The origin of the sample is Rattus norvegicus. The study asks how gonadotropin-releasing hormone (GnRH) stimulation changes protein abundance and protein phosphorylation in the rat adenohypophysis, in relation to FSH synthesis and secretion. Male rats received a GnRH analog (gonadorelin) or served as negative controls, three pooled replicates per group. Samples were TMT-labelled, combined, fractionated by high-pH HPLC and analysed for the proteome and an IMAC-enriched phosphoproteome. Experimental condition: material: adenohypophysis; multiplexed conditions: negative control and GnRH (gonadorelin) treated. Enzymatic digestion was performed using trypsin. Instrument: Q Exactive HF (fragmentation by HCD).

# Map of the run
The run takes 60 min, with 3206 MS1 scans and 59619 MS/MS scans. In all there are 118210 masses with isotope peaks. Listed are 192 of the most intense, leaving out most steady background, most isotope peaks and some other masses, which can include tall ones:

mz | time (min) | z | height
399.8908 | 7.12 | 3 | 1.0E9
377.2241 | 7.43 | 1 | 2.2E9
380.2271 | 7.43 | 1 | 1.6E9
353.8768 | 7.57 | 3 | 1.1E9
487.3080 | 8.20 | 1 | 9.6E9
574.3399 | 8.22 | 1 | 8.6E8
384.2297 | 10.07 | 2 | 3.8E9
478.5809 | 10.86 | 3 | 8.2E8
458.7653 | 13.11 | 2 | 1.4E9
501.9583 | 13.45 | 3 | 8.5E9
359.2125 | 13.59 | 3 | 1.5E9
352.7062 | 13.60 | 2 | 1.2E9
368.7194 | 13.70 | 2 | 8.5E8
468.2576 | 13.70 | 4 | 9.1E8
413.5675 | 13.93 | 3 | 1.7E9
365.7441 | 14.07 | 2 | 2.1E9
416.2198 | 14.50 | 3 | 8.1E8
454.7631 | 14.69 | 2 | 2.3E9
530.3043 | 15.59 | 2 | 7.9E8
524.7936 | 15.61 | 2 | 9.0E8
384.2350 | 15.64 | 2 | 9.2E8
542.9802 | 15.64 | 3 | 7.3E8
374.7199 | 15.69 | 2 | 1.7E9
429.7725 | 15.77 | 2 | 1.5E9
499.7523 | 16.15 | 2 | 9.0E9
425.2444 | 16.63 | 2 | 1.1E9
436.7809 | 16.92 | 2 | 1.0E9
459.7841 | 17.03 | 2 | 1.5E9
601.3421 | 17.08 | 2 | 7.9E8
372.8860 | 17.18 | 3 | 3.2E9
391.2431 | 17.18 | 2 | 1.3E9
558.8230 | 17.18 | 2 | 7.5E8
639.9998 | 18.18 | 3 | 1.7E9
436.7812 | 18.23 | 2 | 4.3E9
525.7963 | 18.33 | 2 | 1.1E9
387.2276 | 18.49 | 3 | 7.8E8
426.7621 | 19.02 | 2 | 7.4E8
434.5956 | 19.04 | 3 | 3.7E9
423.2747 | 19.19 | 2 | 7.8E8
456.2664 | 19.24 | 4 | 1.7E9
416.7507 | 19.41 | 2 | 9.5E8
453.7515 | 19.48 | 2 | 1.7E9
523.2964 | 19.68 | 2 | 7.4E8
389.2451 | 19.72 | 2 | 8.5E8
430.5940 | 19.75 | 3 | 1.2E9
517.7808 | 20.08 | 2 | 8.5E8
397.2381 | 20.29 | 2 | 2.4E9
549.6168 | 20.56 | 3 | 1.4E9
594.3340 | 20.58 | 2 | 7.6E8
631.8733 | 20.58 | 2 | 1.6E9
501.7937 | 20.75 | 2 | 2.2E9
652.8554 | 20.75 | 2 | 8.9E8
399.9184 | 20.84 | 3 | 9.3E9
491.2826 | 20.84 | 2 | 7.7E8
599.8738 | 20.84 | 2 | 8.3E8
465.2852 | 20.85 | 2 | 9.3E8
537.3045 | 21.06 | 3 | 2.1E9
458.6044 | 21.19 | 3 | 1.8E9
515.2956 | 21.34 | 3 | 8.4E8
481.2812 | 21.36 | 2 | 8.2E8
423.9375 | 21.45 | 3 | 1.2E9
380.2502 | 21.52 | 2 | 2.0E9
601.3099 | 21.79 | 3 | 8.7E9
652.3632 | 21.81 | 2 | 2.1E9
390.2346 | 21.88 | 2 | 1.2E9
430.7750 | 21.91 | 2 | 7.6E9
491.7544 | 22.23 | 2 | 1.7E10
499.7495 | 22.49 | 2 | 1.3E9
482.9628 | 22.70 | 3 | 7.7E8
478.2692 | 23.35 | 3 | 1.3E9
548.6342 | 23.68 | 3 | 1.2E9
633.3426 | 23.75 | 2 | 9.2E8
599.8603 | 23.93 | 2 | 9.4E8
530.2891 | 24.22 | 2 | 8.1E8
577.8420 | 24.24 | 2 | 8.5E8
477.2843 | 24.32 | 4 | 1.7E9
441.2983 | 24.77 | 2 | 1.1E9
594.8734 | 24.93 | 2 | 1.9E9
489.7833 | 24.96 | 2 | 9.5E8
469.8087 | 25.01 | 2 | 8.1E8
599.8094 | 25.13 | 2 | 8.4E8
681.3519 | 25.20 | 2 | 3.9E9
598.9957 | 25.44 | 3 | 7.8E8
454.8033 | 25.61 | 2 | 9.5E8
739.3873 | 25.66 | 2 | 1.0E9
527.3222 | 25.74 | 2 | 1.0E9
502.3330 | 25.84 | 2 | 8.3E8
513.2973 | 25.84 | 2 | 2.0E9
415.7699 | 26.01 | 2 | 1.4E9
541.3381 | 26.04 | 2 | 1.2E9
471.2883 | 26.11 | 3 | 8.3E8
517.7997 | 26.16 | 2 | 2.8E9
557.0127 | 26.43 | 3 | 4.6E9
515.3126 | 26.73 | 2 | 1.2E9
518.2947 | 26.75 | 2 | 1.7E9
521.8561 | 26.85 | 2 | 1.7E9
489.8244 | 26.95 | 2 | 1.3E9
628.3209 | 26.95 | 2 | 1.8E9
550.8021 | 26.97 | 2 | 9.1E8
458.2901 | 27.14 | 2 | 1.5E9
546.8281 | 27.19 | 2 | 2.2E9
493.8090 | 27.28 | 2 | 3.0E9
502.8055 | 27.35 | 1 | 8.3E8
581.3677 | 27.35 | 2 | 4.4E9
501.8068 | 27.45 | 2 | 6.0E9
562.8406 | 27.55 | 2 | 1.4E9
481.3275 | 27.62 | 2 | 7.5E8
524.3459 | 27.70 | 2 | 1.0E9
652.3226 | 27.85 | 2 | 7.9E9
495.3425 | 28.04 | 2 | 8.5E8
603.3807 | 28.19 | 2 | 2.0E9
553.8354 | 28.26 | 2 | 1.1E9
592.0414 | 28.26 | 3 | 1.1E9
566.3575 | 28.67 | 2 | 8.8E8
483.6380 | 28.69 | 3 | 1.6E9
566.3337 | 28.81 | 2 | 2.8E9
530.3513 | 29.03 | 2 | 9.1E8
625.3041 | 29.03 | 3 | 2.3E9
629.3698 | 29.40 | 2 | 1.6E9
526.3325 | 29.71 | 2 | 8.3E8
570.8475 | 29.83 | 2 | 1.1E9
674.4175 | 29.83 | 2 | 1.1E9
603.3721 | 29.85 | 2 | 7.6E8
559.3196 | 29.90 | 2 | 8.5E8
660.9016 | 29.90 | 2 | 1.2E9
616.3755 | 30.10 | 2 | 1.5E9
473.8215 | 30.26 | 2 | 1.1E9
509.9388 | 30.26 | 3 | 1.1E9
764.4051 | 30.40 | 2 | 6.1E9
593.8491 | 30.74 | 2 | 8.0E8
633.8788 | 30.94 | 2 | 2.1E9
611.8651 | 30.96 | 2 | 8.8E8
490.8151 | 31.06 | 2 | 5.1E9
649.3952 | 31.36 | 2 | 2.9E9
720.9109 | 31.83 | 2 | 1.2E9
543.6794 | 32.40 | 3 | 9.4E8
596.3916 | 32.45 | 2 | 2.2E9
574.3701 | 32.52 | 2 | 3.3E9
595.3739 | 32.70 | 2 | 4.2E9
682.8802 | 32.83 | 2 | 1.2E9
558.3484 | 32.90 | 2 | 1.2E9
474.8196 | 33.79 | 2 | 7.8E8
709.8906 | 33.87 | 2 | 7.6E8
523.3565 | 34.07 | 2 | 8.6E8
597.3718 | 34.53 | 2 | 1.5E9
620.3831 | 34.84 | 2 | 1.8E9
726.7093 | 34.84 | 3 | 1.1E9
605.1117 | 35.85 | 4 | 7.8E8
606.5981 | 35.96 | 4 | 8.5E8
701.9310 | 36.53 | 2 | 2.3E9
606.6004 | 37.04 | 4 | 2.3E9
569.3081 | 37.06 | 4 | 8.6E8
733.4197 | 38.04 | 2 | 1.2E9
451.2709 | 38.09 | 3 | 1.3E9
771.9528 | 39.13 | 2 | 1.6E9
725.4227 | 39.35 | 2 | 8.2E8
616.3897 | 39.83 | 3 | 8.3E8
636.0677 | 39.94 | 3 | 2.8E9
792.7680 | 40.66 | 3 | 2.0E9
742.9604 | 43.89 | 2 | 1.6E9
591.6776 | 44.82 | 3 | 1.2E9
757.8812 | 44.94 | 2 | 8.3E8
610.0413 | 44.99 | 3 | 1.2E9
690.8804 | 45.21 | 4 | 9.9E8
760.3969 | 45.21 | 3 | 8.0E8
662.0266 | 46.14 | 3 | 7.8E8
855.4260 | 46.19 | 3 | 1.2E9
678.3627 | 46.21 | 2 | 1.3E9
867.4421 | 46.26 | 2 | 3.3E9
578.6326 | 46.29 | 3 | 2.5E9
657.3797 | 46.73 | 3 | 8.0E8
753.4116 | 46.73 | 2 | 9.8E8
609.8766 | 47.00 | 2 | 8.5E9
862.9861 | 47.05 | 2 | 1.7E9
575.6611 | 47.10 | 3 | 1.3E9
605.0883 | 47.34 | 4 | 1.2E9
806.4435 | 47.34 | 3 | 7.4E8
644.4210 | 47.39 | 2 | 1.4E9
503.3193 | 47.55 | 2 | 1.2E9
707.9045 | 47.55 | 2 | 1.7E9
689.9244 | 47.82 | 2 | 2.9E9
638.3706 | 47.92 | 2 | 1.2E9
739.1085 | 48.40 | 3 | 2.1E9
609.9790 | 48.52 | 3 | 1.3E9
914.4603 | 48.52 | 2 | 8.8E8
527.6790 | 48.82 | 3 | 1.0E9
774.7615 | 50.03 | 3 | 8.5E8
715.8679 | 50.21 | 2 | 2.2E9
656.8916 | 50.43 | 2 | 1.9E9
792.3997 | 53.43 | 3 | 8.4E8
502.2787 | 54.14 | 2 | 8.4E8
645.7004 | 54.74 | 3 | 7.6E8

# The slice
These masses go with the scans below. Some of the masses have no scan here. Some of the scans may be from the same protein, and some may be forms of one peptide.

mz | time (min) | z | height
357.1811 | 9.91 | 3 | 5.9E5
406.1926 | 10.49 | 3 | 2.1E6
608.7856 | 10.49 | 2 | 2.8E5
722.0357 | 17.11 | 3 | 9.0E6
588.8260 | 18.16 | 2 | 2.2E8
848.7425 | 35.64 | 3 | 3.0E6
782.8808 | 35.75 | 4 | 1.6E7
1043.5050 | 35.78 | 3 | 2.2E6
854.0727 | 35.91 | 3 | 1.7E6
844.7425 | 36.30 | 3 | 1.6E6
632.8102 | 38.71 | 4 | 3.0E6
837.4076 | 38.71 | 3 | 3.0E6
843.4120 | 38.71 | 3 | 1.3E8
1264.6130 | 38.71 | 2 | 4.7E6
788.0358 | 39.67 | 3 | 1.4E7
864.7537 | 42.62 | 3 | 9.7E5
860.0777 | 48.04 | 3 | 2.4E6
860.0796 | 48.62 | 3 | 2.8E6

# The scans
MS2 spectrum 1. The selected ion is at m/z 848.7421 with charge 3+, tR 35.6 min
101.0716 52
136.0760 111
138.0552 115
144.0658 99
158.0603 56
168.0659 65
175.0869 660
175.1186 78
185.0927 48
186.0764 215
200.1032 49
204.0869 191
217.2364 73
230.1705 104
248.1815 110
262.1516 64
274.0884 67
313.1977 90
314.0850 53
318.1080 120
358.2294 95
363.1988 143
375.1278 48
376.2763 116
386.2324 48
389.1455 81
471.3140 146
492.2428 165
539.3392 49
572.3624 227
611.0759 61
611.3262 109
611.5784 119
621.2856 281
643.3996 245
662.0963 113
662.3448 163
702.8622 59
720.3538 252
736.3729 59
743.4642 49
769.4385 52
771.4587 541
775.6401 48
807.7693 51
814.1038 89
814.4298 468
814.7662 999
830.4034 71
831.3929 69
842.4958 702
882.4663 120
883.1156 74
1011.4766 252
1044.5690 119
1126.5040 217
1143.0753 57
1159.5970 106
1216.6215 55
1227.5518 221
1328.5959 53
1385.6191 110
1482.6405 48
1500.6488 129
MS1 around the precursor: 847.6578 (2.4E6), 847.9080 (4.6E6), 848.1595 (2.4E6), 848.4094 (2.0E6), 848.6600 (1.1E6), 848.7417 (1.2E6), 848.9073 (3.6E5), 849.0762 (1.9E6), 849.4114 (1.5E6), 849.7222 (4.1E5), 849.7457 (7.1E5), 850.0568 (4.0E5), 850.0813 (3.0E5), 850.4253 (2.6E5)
Identified fragments:
immonium Q: 101.07
immonium Y: 136.08
y(1): 175.12
int. AQ: 200.10
intact tag: 230.17
y(2): 262.15
int. W[Oxidation]D: 318.11
b(1): 358.23
y(3): 363.20
int. W[Oxidation]DG: 375.13
int. AW[Oxidation]D: 389.15
b(2): 471.31
y(4): 492.24
b(3): 572.36
y(5): 621.29
b(4): 643.40
y(6): 720.35
a(5): 743.46
b(5): 771.46
y(7)-H2O: 830.40
y(7)-NH3: 831.39
b(6): 842.50
y(8): 1011.48
b(7): 1044.57
y(9): 1126.50
b(8): 1159.60
b(9): 1216.62
y(10): 1227.55
y(11): 1328.60
y(12): 1385.62
y(13)-H2O: 1482.64
y(13): 1500.65
Matches:
- [TMT6plex]-QITAQAW[Oxidation]DGTTDYQVEETSR | 90%
Protein: 17S U2 SnRNP complex component HTATSF1 (Htatsf1, A6KSQ2)

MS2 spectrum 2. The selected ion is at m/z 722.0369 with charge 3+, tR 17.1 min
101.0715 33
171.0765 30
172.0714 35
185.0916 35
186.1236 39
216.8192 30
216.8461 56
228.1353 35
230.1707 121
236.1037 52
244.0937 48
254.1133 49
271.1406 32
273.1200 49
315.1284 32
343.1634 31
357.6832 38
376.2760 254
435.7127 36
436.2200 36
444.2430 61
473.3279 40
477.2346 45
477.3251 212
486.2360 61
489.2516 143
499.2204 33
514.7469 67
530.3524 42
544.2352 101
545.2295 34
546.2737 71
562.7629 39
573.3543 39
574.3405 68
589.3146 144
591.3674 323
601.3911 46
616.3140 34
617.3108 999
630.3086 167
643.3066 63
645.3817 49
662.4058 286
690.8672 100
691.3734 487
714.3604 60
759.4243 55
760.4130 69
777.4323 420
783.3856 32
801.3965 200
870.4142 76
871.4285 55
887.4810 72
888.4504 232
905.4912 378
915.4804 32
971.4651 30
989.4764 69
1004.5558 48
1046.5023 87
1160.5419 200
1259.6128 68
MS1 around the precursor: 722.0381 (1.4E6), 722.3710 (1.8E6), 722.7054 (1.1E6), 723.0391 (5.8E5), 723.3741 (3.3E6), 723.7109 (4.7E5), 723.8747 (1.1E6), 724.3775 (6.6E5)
Identified fragments:
immonium Q: 101.07
int. GN: 172.07
int. PS: 185.09
int. VQ: 228.14
intact tag: 230.17
int. QD: 244.09
int. GNV: 271.14
int. TGN: 273.12
int. QDA: 315.13
int. VQD: 343.16
y(1): 376.28
y(6)-H2O²⁺: 444.24
y(2): 477.33
b(3): 489.25
int. PSSTGN: 544.24
b(4): 546.27
y(3)-H2O: 573.35
y(3)-NH3: 574.34
a(5): 589.31
y(3): 591.37
b(5): 617.31
y(4)-NH3: 645.38
y(4): 662.41
b(6): 714.36
y(5)-H2O: 759.42
y(5)-NH3: 760.41
y(5): 777.43
b(7)-H2O: 783.39
b(7): 801.40
b(8)-H2O: 870.41
y(6)-H2O: 887.48
y(6): 905.49
b(9)-H2O: 971.47
b(9): 989.48
y(7): 1004.56
b(10): 1046.50
b(11): 1160.54
b(12): 1259.61
Matches:
- [TMT6plex]-SGDGAPSSTGNVQDANTK[TMT6plex] | 99%
Protein: 17S U2 SnRNP complex component HTATSF1 (Htatsf1, A6KSQ2)

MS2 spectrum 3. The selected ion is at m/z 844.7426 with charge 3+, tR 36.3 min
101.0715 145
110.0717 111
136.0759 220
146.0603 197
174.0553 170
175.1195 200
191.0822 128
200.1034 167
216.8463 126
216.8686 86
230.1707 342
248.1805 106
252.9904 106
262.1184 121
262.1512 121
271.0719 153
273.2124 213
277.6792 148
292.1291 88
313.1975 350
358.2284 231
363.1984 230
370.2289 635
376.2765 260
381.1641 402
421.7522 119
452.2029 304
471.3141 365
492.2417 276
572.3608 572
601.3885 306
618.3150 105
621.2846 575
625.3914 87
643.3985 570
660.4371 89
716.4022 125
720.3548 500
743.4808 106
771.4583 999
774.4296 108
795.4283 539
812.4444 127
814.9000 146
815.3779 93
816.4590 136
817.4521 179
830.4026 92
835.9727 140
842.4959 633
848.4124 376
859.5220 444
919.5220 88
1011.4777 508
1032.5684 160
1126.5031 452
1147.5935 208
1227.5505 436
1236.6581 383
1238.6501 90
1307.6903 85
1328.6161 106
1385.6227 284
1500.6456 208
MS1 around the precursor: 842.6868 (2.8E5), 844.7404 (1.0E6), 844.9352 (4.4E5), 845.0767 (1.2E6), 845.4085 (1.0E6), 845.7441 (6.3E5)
Relative to scan 1, the neutral mass is about 12.00 Da lighter. Recurring here: that scan's y(4), y(5), y(6), y(8), y(9), y(10), y(12) and y(13). Moved by the same mass: scan 1's b(7) to 1032.57, b(8) to 1147.59.
Identified fragments:
immonium Q: 101.07
immonium Y: 136.08
y(1): 175.12
int. AQ: 200.10
intact tag: 230.17
int. AW[Trp->Kynurenin]: 262.12
y(2): 262.15
int. YQ: 292.13
b(1): 358.23
y(3): 363.20
b(2): 471.31
y(4): 492.24
b(3): 572.36
y(5): 621.28
b(4)-H2O: 625.39
b(4): 643.40
y(6): 720.35
b(5): 771.46
y(7)-H2O: 830.40
b(6): 842.50
y(7): 848.41
y(8): 1011.48
b(7): 1032.57
y(9): 1126.50
b(8): 1147.59
y(10): 1227.55
y(12): 1385.62
y(13): 1500.65
Matches:
- [TMT6plex]-QITAQAW[Trp->Kynurenin]DGTTDYQVEETSR | 90%
Protein: 17S U2 SnRNP complex component HTATSF1 (Htatsf1, A6KSQ2)

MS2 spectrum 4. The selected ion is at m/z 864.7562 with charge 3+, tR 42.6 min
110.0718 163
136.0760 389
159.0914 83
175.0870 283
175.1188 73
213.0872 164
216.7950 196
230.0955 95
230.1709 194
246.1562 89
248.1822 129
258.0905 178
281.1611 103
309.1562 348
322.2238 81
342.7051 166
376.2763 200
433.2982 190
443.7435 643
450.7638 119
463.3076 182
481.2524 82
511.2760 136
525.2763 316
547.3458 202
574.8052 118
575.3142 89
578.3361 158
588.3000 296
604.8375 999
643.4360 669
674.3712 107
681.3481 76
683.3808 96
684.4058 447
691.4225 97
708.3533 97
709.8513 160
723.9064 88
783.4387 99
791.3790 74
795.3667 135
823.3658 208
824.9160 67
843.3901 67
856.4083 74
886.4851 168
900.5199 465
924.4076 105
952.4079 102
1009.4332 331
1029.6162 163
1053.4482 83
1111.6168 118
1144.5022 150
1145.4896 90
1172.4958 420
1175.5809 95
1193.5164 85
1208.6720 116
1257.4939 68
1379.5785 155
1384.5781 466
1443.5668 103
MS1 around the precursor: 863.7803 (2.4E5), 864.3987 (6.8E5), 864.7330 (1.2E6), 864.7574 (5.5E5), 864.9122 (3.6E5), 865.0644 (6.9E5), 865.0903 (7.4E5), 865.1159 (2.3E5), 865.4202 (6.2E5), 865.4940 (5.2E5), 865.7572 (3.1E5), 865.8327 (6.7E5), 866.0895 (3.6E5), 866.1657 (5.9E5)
Identified fragments:
immonium Y: 136.08
int. PD: 213.09
int. PC[Carbamidomethyl]-CO: 230.10
intact tag: 230.17
int. PC[Carbamidomethyl]: 258.09
int. PPN: 309.16
y(4)²⁺: 322.22
y(1): 376.28
y(2): 433.30
y(6)²⁺: 450.76
y(9)²⁺: 604.84
y(4): 643.44
b(5): 823.37
y(6): 900.52
b(6): 952.41
b(7): 1009.43
y(8): 1111.62
a(8): 1144.50
b(8): 1172.50
y(9): 1208.67
b(10): 1384.58
Matches:
- [TMT6plex]-DFSEDQ[Deamidated]GYPDPPNPC[Carbamidomethyl]PLGK[TMT6plex] | 90%
Protein: Neuroendocrine protein 7B2 (Scg5, P27682)

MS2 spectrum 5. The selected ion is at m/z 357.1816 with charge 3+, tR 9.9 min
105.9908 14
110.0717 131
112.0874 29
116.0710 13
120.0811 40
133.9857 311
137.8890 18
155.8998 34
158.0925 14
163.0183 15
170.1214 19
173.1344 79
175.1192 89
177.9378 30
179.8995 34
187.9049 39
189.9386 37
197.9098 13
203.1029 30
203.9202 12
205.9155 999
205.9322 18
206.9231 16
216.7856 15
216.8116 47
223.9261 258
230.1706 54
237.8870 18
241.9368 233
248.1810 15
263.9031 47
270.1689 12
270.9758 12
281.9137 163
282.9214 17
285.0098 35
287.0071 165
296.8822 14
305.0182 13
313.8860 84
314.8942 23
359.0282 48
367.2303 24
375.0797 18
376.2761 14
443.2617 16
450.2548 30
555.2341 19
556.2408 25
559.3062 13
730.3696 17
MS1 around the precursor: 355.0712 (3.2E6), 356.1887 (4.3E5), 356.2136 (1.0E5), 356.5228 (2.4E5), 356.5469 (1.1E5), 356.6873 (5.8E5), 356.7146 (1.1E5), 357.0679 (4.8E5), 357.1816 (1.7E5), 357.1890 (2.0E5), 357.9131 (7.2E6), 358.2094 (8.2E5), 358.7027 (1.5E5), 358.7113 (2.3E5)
Identified fragments:
immonium H: 110.07
immonium F: 120.08
y(2): 203.10
intact tag: 230.17
b(1): 367.23
y(5): 556.24
b(4): 730.37
Matches:
- [TMT6plex]-HFSEHPS | 55%
- something unlisted | 45%
Protein: 17S U2 SnRNP complex component HTATSF1 (Htatsf1, A6KSQ2), if the peptide is right

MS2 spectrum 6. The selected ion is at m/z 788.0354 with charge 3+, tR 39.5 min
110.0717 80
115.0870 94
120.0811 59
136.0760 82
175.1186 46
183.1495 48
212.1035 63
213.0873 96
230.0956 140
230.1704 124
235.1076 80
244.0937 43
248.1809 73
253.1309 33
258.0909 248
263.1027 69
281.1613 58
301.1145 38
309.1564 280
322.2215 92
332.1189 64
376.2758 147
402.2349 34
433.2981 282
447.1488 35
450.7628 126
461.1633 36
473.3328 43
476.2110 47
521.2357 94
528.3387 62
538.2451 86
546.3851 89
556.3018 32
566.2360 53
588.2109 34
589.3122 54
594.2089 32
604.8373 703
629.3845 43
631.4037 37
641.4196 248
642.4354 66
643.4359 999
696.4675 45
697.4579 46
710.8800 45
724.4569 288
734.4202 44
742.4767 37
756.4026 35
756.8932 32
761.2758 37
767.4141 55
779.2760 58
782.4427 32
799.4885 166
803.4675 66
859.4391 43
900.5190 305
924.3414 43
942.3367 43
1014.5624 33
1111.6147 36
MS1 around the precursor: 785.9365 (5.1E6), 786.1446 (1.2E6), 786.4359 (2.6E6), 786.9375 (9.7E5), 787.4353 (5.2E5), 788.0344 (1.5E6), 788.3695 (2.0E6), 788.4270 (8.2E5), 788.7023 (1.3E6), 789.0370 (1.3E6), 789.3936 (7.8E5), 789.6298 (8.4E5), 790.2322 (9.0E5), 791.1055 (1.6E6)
Compared with scan 4, this peptide measures about 230.16 Da lighter. The peaks in common include scan 4's y(1), y(2), y(4), y(4)²⁺, y(6), y(6)²⁺, y(8) and y(9)²⁺.
Identified fragments:
immonium F: 120.08
immonium Y: 136.08
int. PN: 212.10
int. PD: 213.09
int. PC[Carbamidomethyl]-CO: 230.10
intact tag: 230.17
a(2): 235.11
int. DQ: 244.09
int. PC[Carbamidomethyl]: 258.09
b(2): 263.10
int. DQG: 301.11
int. PPN: 309.16
y(4)²⁺: 322.22
y(1): 376.28
y(5)²⁺: 402.23
y(2): 433.30
y(6)²⁺: 450.76
b(4)-H2O: 461.16
int. PDPPN: 521.24
y(3): 546.39
int. PPNPC[Carbamidomethyl]: 566.24
b(5): 594.21
y(9)²⁺: 604.84
y(4): 643.44
y(11)²⁺: 710.88
b(7)-H2O: 761.28
y(5): 803.47
y(6): 900.52
b(8)-H2O: 924.34
y(7): 1014.56
y(8): 1111.61
Matches:
- DFSEDQGYPDPPNPC[Carbamidomethyl]PLGK[TMT6plex] | 99%
Protein: Neuroendocrine protein 7B2 (Scg5, P27682)

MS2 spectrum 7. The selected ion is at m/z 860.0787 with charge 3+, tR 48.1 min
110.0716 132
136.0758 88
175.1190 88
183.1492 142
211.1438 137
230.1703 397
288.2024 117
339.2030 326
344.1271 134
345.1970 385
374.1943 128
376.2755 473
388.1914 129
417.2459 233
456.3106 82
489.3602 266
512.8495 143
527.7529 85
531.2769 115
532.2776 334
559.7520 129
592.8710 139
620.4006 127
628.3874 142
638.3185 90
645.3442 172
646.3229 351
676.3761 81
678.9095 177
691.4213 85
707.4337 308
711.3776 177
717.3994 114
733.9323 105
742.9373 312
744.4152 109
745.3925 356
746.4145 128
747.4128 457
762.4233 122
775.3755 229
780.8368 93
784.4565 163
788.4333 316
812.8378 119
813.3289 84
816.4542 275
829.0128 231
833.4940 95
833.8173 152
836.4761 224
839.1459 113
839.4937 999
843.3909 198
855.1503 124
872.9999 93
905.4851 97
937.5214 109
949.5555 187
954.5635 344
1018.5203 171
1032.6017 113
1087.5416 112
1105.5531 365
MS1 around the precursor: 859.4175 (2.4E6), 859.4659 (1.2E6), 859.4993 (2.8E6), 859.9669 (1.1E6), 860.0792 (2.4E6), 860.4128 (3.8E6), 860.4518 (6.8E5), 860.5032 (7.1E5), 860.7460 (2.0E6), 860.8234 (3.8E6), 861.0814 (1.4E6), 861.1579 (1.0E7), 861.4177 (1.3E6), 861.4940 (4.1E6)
Identified fragments:
immonium H: 110.07
y(1): 175.12
intact tag: 230.17
y(2): 288.20
int. PMD: 344.13
b(4)²⁺: 388.19
y(3): 417.25
y(4): 532.28
b(7)²⁺: 559.75
b(3): 638.32
b(4)-CH4SO: 711.38
b(4): 775.38
b(11)²⁺: 812.84
y(7)-H2O: 839.49
y(8): 954.56
Matches:
- [TMT6plex]-NM[Oxidation]FHPMDFEDDPLVLN[Deamidated]EIR | 98%
Protein: 17S U2 SnRNP complex component HTATSF1 (Htatsf1, A6KSQ2)

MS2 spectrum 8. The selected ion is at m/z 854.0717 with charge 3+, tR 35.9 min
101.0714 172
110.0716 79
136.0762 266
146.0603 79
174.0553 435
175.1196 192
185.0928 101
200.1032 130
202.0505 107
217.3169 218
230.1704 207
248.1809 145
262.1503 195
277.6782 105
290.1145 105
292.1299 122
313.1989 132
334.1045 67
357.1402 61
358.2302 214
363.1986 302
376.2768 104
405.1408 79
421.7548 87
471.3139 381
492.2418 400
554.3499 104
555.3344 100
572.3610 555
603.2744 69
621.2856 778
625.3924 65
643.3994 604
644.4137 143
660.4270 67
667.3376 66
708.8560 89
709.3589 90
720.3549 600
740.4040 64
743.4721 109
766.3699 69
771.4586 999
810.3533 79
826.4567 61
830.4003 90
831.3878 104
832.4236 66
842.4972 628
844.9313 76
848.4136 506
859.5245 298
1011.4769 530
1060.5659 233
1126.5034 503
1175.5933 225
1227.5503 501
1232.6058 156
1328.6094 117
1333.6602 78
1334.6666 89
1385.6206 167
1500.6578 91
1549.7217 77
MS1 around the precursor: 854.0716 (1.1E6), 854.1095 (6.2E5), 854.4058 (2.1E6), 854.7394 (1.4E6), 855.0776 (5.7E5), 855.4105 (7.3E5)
Against scan 1, the neutral mass is about 15.99 Da heavier. The peaks in common include that scan's y(5), y(6), y(8), y(9), y(10), y(11), y(12) and y(13). Moved by the same mass: that scan's b(7) to 1060.57, b(8) to 1175.59, b(9) to 1232.61.
Identified fragments:
immonium Q: 101.07
immonium Y: 136.08
y(1): 175.12
int. AQ: 200.10
intact tag: 230.17
y(2): 262.15
int. AW[Dioxidation]: 290.11
int. YQ: 292.13
int. W[Dioxidation]D: 334.10
b(1): 358.23
y(3): 363.20
int. AW[Dioxidation]D: 405.14
b(2): 471.31
y(4): 492.24
b(3)-H2O: 554.35
b(3)-NH3: 555.33
b(3): 572.36
y(5)-H2O: 603.27
y(5): 621.29
b(4)-H2O: 625.39
b(4): 643.40
y(6): 720.35
b(5): 771.46
y(7)-H2O: 830.40
y(7)-NH3: 831.39
b(6): 842.50
y(7): 848.41
y(8): 1011.48
b(7): 1060.57
y(9): 1126.50
b(8): 1175.59
y(10): 1227.55
b(9): 1232.61
y(11): 1328.61
b(10): 1333.66
b(10) isotope: 1334.67
y(12): 1385.62
y(13): 1500.66
Matches:
- [TMT6plex]-QITAQAW[Dioxidation]DGTTDYQVEETSR | 90%
Protein: 17S U2 SnRNP complex component HTATSF1 (Htatsf1, A6KSQ2)

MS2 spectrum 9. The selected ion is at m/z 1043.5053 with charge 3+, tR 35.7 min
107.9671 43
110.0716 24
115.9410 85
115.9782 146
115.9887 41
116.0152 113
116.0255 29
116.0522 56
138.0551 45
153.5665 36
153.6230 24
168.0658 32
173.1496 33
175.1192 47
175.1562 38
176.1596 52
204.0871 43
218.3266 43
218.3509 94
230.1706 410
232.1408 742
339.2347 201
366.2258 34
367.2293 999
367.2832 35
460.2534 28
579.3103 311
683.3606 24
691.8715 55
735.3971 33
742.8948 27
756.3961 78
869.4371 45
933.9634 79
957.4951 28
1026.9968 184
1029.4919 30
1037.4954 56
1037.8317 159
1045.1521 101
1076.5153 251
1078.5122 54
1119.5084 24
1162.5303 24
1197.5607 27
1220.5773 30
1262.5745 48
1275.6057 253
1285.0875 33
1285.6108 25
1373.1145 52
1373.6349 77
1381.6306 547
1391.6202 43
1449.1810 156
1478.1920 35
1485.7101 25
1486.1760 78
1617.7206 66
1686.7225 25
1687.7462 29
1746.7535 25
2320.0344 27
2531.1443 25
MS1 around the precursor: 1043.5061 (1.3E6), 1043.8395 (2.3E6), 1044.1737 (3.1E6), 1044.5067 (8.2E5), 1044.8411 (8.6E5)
Identified fragments:
immonium H: 110.07
y(1): 175.12
intact tag: 230.17
y(2): 232.14
a(1): 339.23
b(1): 367.23
y(4): 460.25
b(3): 579.31
b(11)-NH3²⁺: 683.36
b(11)²⁺: 691.87
b(5): 735.40
b(12)²⁺: 756.40
b(14)²⁺: 869.44
b(15)²⁺: 933.96
b(17)²⁺: 1027.00
prec-H2O³⁺: 1037.50
prec-NH3³⁺: 1037.83
y(9): 1076.52
y(21)²⁺: 1197.56
b(20)²⁺: 1220.58
y(11): 1262.57
y(23)²⁺: 1275.61
y(25)-NH3²⁺: 1373.11
y(25)²⁺: 1381.63
y(12): 1391.62
b(24)²⁺: 1449.18
y(14): 1617.72
y(15): 1746.75
Matches:
- [TMT6plex]-HPDGVASVSFREPEEADNC[Carbamidomethyl]IQTLDGR | 90%
Protein: 17S U2 SnRNP complex component HTATSF1 (Htatsf1, A6KSQ2)

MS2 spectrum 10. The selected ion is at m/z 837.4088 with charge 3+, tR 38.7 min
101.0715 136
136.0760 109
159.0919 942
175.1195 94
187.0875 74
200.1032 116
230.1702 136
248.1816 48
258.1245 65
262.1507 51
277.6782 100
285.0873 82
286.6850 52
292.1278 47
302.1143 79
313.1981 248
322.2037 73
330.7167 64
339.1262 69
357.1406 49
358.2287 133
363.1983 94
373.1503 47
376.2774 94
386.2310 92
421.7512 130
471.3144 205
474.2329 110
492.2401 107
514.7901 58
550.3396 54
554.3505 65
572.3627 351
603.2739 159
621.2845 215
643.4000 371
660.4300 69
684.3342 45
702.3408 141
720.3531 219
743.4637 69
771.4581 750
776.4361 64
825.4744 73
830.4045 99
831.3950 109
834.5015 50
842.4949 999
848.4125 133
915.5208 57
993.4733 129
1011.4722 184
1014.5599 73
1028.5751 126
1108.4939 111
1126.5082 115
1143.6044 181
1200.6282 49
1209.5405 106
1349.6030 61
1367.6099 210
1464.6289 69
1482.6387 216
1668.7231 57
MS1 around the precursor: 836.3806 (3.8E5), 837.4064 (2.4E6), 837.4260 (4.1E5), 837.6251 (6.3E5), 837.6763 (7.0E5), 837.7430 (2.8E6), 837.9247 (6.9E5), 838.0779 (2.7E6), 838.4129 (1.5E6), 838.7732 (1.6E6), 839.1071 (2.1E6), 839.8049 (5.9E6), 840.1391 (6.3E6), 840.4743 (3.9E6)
Against scan 3, this peptide measures about 22.00 Da lighter. The peaks in common include that scan's y(2), y(3), y(4), y(5), y(6), y(7), y(8) and y(9).
Identified fragments:
immonium Q: 101.07
immonium Y: 136.08
immonium W: 159.09
y(1): 175.12
int. AQ: 200.10
intact tag: 230.17
int. AW: 258.12
y(2): 262.15
int. YQ: 292.13
int. WD: 302.11
int. DGTT[Dehydrated]: 357.14
b(1): 358.23
y(3): 363.20
int. AWD: 373.15
b(2): 471.31
y(4)-H2O: 474.23
y(4): 492.24
b(3)-H2O: 554.35
b(3): 572.36
y(5)-H2O: 603.27
y(5): 621.28
b(4): 643.40
y(6)-H2O: 702.34
y(6): 720.35
a(5): 743.46
b(5): 771.46
b(6)-NH3: 825.47
y(7)-H2O: 830.40
prec-H2O³⁺: 831.40
b(6): 842.49
y(7): 848.41
y(8)-H2O: 993.47
y(8): 1011.47
b(7): 1028.58
y(9)-H2O: 1108.49
y(9): 1126.51
b(8): 1143.60
b(9): 1200.63
y(10): 1209.54
y(12)-H2O: 1349.60
y(12): 1367.61
y(13)-H2O: 1464.63
y(13): 1482.64
y(14): 1668.72
Matches:
- [TMT6plex]-QITAQAWDGTT[Dehydrated]DYQVEETSR | 55%
- [TMT6plex]-QITAQAWDGTTD[Dehydrated]YQVEETSR | 25%
- [TMT6plex]-QITAQAWDGT[Dehydrated]TDYQVEETSR | 10%
The doubt is over which residue is modified.
Protein: 17S U2 SnRNP complex component HTATSF1 (Htatsf1, A6KSQ2)

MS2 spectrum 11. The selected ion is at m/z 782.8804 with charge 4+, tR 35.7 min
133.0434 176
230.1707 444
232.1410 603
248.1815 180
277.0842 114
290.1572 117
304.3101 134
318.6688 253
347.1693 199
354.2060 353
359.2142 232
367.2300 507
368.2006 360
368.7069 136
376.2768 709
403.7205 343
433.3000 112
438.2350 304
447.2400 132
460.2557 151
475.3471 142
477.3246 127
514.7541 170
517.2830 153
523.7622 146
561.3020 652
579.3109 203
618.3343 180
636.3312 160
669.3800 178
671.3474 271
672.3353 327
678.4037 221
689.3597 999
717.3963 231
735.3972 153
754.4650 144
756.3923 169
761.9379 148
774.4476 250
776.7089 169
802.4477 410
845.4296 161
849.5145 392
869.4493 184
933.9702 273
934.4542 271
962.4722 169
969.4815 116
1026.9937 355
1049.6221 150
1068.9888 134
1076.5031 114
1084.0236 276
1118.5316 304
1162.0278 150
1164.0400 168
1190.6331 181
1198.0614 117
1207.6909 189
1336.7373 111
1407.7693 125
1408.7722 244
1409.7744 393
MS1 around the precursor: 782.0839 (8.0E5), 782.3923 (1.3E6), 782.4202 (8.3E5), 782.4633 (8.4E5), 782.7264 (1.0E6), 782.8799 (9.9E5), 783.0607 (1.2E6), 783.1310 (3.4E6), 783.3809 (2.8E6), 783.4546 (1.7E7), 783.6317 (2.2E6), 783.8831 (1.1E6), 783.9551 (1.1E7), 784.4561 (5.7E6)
The same neutral mass as scan 9, at another charge and at about the same time. The peaks in common include that scan's b(5), b(12)²⁺, b(14)²⁺, b(15)²⁺, b(17)²⁺, y(2), y(4) and y(9).
Identified fragments:
immonium C(cam): 133.04
intact tag: 230.17
y(2): 232.14
b(3)²⁺: 290.16
b(4)²⁺: 318.67
y(3): 347.17
b(1): 367.23
b(5)²⁺: 368.20
b(6)²⁺: 403.72
b(7)-H2O²⁺: 438.24
b(7)²⁺: 447.24
y(4): 460.26
y(5): 561.30
b(3): 579.31
b(4): 636.33
y(6)-H2O: 671.35
y(6)-NH3: 672.34
y(6): 689.36
b(5)-H2O: 717.40
b(5): 735.40
b(12)²⁺: 756.39
y(7): 802.45
b(14)²⁺: 869.45
b(15)²⁺: 933.97
y(8): 962.47
b(16)²⁺: 969.48
b(17)²⁺: 1026.99
y(18)²⁺: 1068.99
y(9): 1076.50
b(18)²⁺: 1084.02
y(19)²⁺: 1118.53
y(20)²⁺: 1162.03
b(19)²⁺: 1164.04
Matches:
- [TMT6plex]-HPDGVASVSFREPEEADNC[Carbamidomethyl]IQTLDGR | 99%
Protein: 17S U2 SnRNP complex component HTATSF1 (Htatsf1, A6KSQ2)

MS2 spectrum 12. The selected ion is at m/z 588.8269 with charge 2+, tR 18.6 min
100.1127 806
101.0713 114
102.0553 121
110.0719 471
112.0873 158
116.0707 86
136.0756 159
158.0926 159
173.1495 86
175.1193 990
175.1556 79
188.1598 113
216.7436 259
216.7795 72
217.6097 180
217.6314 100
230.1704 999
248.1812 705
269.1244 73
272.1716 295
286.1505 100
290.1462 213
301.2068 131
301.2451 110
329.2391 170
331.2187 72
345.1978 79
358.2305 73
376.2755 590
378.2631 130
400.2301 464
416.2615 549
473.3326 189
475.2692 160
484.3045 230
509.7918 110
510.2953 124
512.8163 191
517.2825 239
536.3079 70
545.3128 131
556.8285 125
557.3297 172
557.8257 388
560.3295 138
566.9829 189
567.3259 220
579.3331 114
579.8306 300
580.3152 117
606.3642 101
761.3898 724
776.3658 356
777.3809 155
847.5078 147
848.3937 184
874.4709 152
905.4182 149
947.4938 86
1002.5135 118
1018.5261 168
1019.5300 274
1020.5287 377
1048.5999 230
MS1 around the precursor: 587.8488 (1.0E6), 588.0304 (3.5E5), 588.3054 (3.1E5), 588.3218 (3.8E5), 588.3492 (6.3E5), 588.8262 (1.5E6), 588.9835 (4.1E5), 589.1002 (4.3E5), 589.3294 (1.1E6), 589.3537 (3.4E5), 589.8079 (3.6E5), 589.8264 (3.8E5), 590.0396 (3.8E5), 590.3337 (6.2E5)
Identified fragments:
immonium Q: 101.07
immonium E: 102.06
immonium R-NH3: 112.09
y(1)-NH3: 158.09
y(1): 175.12
intact tag: 230.17
y(2)-NH3: 286.15
a(1): 301.25
b(1): 329.24
y(3): 416.26
b(3): 545.31
prec-NH3²⁺: 580.32
b(5): 761.39
b(6): 874.47
Matches:
- [TMT6plex]-VSETDIQR | 95%
Protein: Neuroendocrine protein 7B2 (Scg5, P27682)

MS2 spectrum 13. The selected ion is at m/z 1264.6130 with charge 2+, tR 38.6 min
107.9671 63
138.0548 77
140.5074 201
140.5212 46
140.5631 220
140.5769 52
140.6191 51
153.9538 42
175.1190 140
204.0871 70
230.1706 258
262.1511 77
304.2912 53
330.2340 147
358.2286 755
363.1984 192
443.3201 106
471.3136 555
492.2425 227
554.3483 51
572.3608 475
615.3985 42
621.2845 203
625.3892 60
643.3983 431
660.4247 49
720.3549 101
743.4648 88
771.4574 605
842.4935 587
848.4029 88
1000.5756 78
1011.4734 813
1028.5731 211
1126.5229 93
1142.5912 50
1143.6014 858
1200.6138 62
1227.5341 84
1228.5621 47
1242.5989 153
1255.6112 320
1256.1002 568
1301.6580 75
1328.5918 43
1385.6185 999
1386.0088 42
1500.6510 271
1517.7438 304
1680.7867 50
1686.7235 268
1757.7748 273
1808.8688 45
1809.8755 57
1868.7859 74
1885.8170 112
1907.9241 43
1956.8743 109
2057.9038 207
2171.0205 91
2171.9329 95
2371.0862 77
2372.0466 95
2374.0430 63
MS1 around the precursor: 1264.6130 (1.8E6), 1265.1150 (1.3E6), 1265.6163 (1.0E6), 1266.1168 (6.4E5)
Against scan 3, the neutral mass is about 3.99 Da lighter. The peaks in common include that scan's y(3), y(4), y(5), y(6), y(7), y(8), y(12) and y(13). Moved by the same mass: scan 3's b(7) to 1028.57, b(8) to 1143.60.
Identified fragments:
y(1): 175.12
intact tag: 230.17
y(2): 262.15
a(1): 330.23
b(1): 358.23
y(3): 363.20
a(2): 443.32
b(2): 471.31
y(4): 492.24
b(3)-H2O: 554.35
b(3): 572.36
a(4): 615.40
y(5): 621.28
b(4)-H2O: 625.39
b(4): 643.40
y(6): 720.35
a(5): 743.46
b(5): 771.46
b(6): 842.49
y(7): 848.40
a(7): 1000.58
y(8): 1011.47
b(7): 1028.57
b(8): 1143.60
b(9): 1200.61
prec-H2O²⁺: 1255.61
prec-NH3²⁺: 1256.10
b(10): 1301.66
y(11): 1328.59
y(12): 1385.62
y(13): 1500.65
b(12): 1517.74
y(14): 1686.72
y(15): 1757.77
b(14): 1808.87
b(14) isotope: 1809.88
y(16)-NH3: 1868.79
y(16): 1885.82
b(15): 1907.92
y(17): 1956.87
y(18): 2057.90
Matches:
- [TMT6plex]-QITAQAWDGTTDYQVEETSR | 99%
Protein: 17S U2 SnRNP complex component HTATSF1 (Htatsf1, A6KSQ2)

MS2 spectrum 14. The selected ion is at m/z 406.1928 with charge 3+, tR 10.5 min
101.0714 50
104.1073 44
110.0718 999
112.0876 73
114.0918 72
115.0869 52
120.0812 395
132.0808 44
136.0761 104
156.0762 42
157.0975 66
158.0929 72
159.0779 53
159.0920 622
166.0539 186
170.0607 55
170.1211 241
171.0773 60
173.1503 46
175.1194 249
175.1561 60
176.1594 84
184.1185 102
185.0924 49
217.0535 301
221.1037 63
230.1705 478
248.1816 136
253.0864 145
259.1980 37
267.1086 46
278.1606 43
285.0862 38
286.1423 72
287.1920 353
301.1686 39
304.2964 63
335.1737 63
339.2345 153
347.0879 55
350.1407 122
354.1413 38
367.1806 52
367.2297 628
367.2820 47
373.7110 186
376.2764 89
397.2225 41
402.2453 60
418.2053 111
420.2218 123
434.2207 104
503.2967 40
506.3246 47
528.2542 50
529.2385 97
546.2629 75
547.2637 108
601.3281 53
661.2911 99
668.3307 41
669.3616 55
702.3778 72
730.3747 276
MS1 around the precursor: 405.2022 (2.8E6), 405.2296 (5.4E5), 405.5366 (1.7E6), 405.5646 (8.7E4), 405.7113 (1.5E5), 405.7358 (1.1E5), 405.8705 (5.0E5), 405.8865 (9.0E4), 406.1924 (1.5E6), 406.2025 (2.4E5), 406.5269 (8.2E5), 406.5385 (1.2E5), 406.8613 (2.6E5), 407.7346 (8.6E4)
Identified fragments:
immonium H: 110.07
immonium F: 120.08
y(1): 166.05
b(1)²⁺: 184.12
intact tag: 230.17
y(2): 253.09
y(3)-CH4SO: 286.14
b(3)²⁺: 301.17
a(1): 339.23
y(3): 350.14
int. SEH: 354.14
b(1): 367.23
b(5)²⁺: 434.22
b(3): 601.33
a(4): 702.38
b(4): 730.37
Matches:
- [TMT6plex]-HFSEHPSM[Oxidation] | 98%
Protein: 17S U2 SnRNP complex component HTATSF1 (Htatsf1, A6KSQ2)

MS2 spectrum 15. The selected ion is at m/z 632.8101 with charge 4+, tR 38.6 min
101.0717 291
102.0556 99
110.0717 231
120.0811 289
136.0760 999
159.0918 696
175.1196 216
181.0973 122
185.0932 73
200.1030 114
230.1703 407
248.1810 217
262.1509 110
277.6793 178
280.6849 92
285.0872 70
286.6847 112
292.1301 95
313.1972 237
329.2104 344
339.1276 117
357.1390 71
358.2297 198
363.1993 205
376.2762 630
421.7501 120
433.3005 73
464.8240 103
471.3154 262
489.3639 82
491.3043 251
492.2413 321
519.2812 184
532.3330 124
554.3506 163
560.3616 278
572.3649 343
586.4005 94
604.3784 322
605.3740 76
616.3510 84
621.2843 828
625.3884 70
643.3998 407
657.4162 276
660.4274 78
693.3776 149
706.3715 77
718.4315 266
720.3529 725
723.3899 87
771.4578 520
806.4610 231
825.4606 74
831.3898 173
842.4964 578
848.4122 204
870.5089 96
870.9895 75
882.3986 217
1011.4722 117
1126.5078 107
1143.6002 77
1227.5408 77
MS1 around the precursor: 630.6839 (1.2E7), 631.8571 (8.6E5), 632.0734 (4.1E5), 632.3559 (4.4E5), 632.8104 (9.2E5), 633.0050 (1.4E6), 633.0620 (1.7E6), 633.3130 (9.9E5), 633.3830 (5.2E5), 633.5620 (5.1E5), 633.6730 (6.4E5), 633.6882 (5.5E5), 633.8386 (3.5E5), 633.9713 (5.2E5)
The same neutral mass as scan 13, in a different charge state and at about the same time. Shared peaks include that scan's y(1), y(2), y(3), y(4), y(5), y(6), y(7) and y(8).
Identified fragments:
immonium Q: 101.07
immonium E: 102.06
immonium Y: 136.08
immonium W: 159.09
y(1): 175.12
int. AQ: 200.10
intact tag: 230.17
y(2): 262.15
int. YQ: 292.13
b(1): 358.23
y(3): 363.20
b(2): 471.32
y(4): 492.24
b(3)-H2O: 554.35
b(3): 572.36
y(5): 621.28
b(4)-H2O: 625.39
b(4): 643.40
y(6): 720.35
b(5): 771.46
b(6)-NH3: 825.46
y(7)-NH3: 831.39
b(6): 842.50
y(7): 848.41
y(8): 1011.47
y(9): 1126.51
b(8): 1143.60
y(10): 1227.54
Matches:
- [TMT6plex]-QITAQAWDGTTDYQVEETSR | 99%
Protein: 17S U2 SnRNP complex component HTATSF1 (Htatsf1, A6KSQ2)

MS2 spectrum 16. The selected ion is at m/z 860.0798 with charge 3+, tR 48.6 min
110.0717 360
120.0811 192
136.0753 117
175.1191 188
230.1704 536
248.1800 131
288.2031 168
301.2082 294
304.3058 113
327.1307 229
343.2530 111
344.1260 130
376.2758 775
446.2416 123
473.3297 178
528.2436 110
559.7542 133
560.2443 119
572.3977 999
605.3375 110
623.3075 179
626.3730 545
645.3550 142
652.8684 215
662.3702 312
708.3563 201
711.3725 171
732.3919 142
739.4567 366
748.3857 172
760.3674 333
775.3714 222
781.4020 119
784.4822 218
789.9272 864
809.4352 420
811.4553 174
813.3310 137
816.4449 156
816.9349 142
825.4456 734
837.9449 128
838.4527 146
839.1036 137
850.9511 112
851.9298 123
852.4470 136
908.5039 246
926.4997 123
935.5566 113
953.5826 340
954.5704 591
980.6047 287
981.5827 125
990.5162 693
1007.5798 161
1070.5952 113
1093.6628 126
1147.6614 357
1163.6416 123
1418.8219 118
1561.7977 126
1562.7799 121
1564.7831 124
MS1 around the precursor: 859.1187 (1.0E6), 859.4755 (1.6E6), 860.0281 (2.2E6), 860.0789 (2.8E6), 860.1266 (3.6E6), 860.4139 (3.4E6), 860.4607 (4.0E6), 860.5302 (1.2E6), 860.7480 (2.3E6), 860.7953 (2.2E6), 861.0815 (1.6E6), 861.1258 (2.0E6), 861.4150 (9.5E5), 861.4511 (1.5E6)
Identified fragments:
immonium H: 110.07
immonium F: 120.08
y(1): 175.12
intact tag: 230.17
y(2): 288.20
b(7)²⁺: 559.75
y(5): 645.36
b(4): 775.37
y(8): 954.57
Matches:
- [TMT6plex]-NM[Oxidation]FHPMDFEDDPLVLN[Deamidated]EIR | 25%
- something unlisted | 75%
Protein: 17S U2 SnRNP complex component HTATSF1 (Htatsf1, A6KSQ2), if the peptide is right

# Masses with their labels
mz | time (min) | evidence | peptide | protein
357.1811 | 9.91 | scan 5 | [TMT6plex]-HFSEHPS (uncertain) | Htatsf1, if the peptide is right
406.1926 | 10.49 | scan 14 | [TMT6plex]-HFSEHPSM[Oxidation] | Htatsf1
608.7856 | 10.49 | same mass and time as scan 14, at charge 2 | [TMT6plex]-HFSEHPSM[Oxidation] | Htatsf1
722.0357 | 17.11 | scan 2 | [TMT6plex]-SGDGAPSSTGNVQDANTK[TMT6plex] | Htatsf1
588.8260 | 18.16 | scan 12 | [TMT6plex]-VSETDIQR | Scg5
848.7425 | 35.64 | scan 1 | [TMT6plex]-QITAQAW[Oxidation]DGTTDYQVEETSR | Htatsf1
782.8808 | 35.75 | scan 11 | [TMT6plex]-HPDGVASVSFREPEEADNC[Carbamidomethyl]IQTLDGR | Htatsf1
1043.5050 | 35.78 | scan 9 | [TMT6plex]-HPDGVASVSFREPEEADNC[Carbamidomethyl]IQTLDGR | Htatsf1
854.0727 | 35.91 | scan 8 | [TMT6plex]-QITAQAW[Dioxidation]DGTTDYQVEETSR | Htatsf1
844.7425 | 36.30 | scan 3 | [TMT6plex]-QITAQAW[Trp->Kynurenin]DGTTDYQVEETSR | Htatsf1
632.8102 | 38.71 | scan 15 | [TMT6plex]-QITAQAWDGTTDYQVEETSR | Htatsf1
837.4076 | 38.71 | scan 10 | [TMT6plex]-QITAQAWDGTT[Dehydrated]DYQVEETSR (site uncertain) | Htatsf1
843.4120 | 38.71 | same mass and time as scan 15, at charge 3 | [TMT6plex]-QITAQAWDGTTDYQVEETSR | Htatsf1
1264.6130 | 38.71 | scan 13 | [TMT6plex]-QITAQAWDGTTDYQVEETSR | Htatsf1
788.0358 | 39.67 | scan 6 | DFSEDQGYPDPPNPC[Carbamidomethyl]PLGK[TMT6plex] | Scg5
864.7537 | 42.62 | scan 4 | [TMT6plex]-DFSEDQ[Deamidated]GYPDPPNPC[Carbamidomethyl]PLGK[TMT6plex] | Scg5
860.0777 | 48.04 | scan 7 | [TMT6plex]-NM[Oxidation]FHPMDFEDDPLVLN[Deamidated]EIR | Htatsf1
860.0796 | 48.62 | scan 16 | [TMT6plex]-NM[Oxidation]FHPMDFEDDPLVLN[Deamidated]EIR (only a guess) | Htatsf1, if the peptide is right

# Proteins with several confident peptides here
- Scans 1, 2, 3, 7, 8, 9, 10, 11, 13, 14 and 15: 5 peptides of 17S U2 SnRNP complex component HTATSF1 (Htatsf1, A6KSQ2). These scans cover residues 78-95, 270-288, 310-335, 341-360 and 401-408 of its 776 residues. Scans 5 and 16 may belong here too.
- Scans 4, 6 and 12: 2 peptides of Neuroendocrine protein 7B2 (Scg5, P27682). These scans cover residues 33-40 and 104-122 of its 210 residues.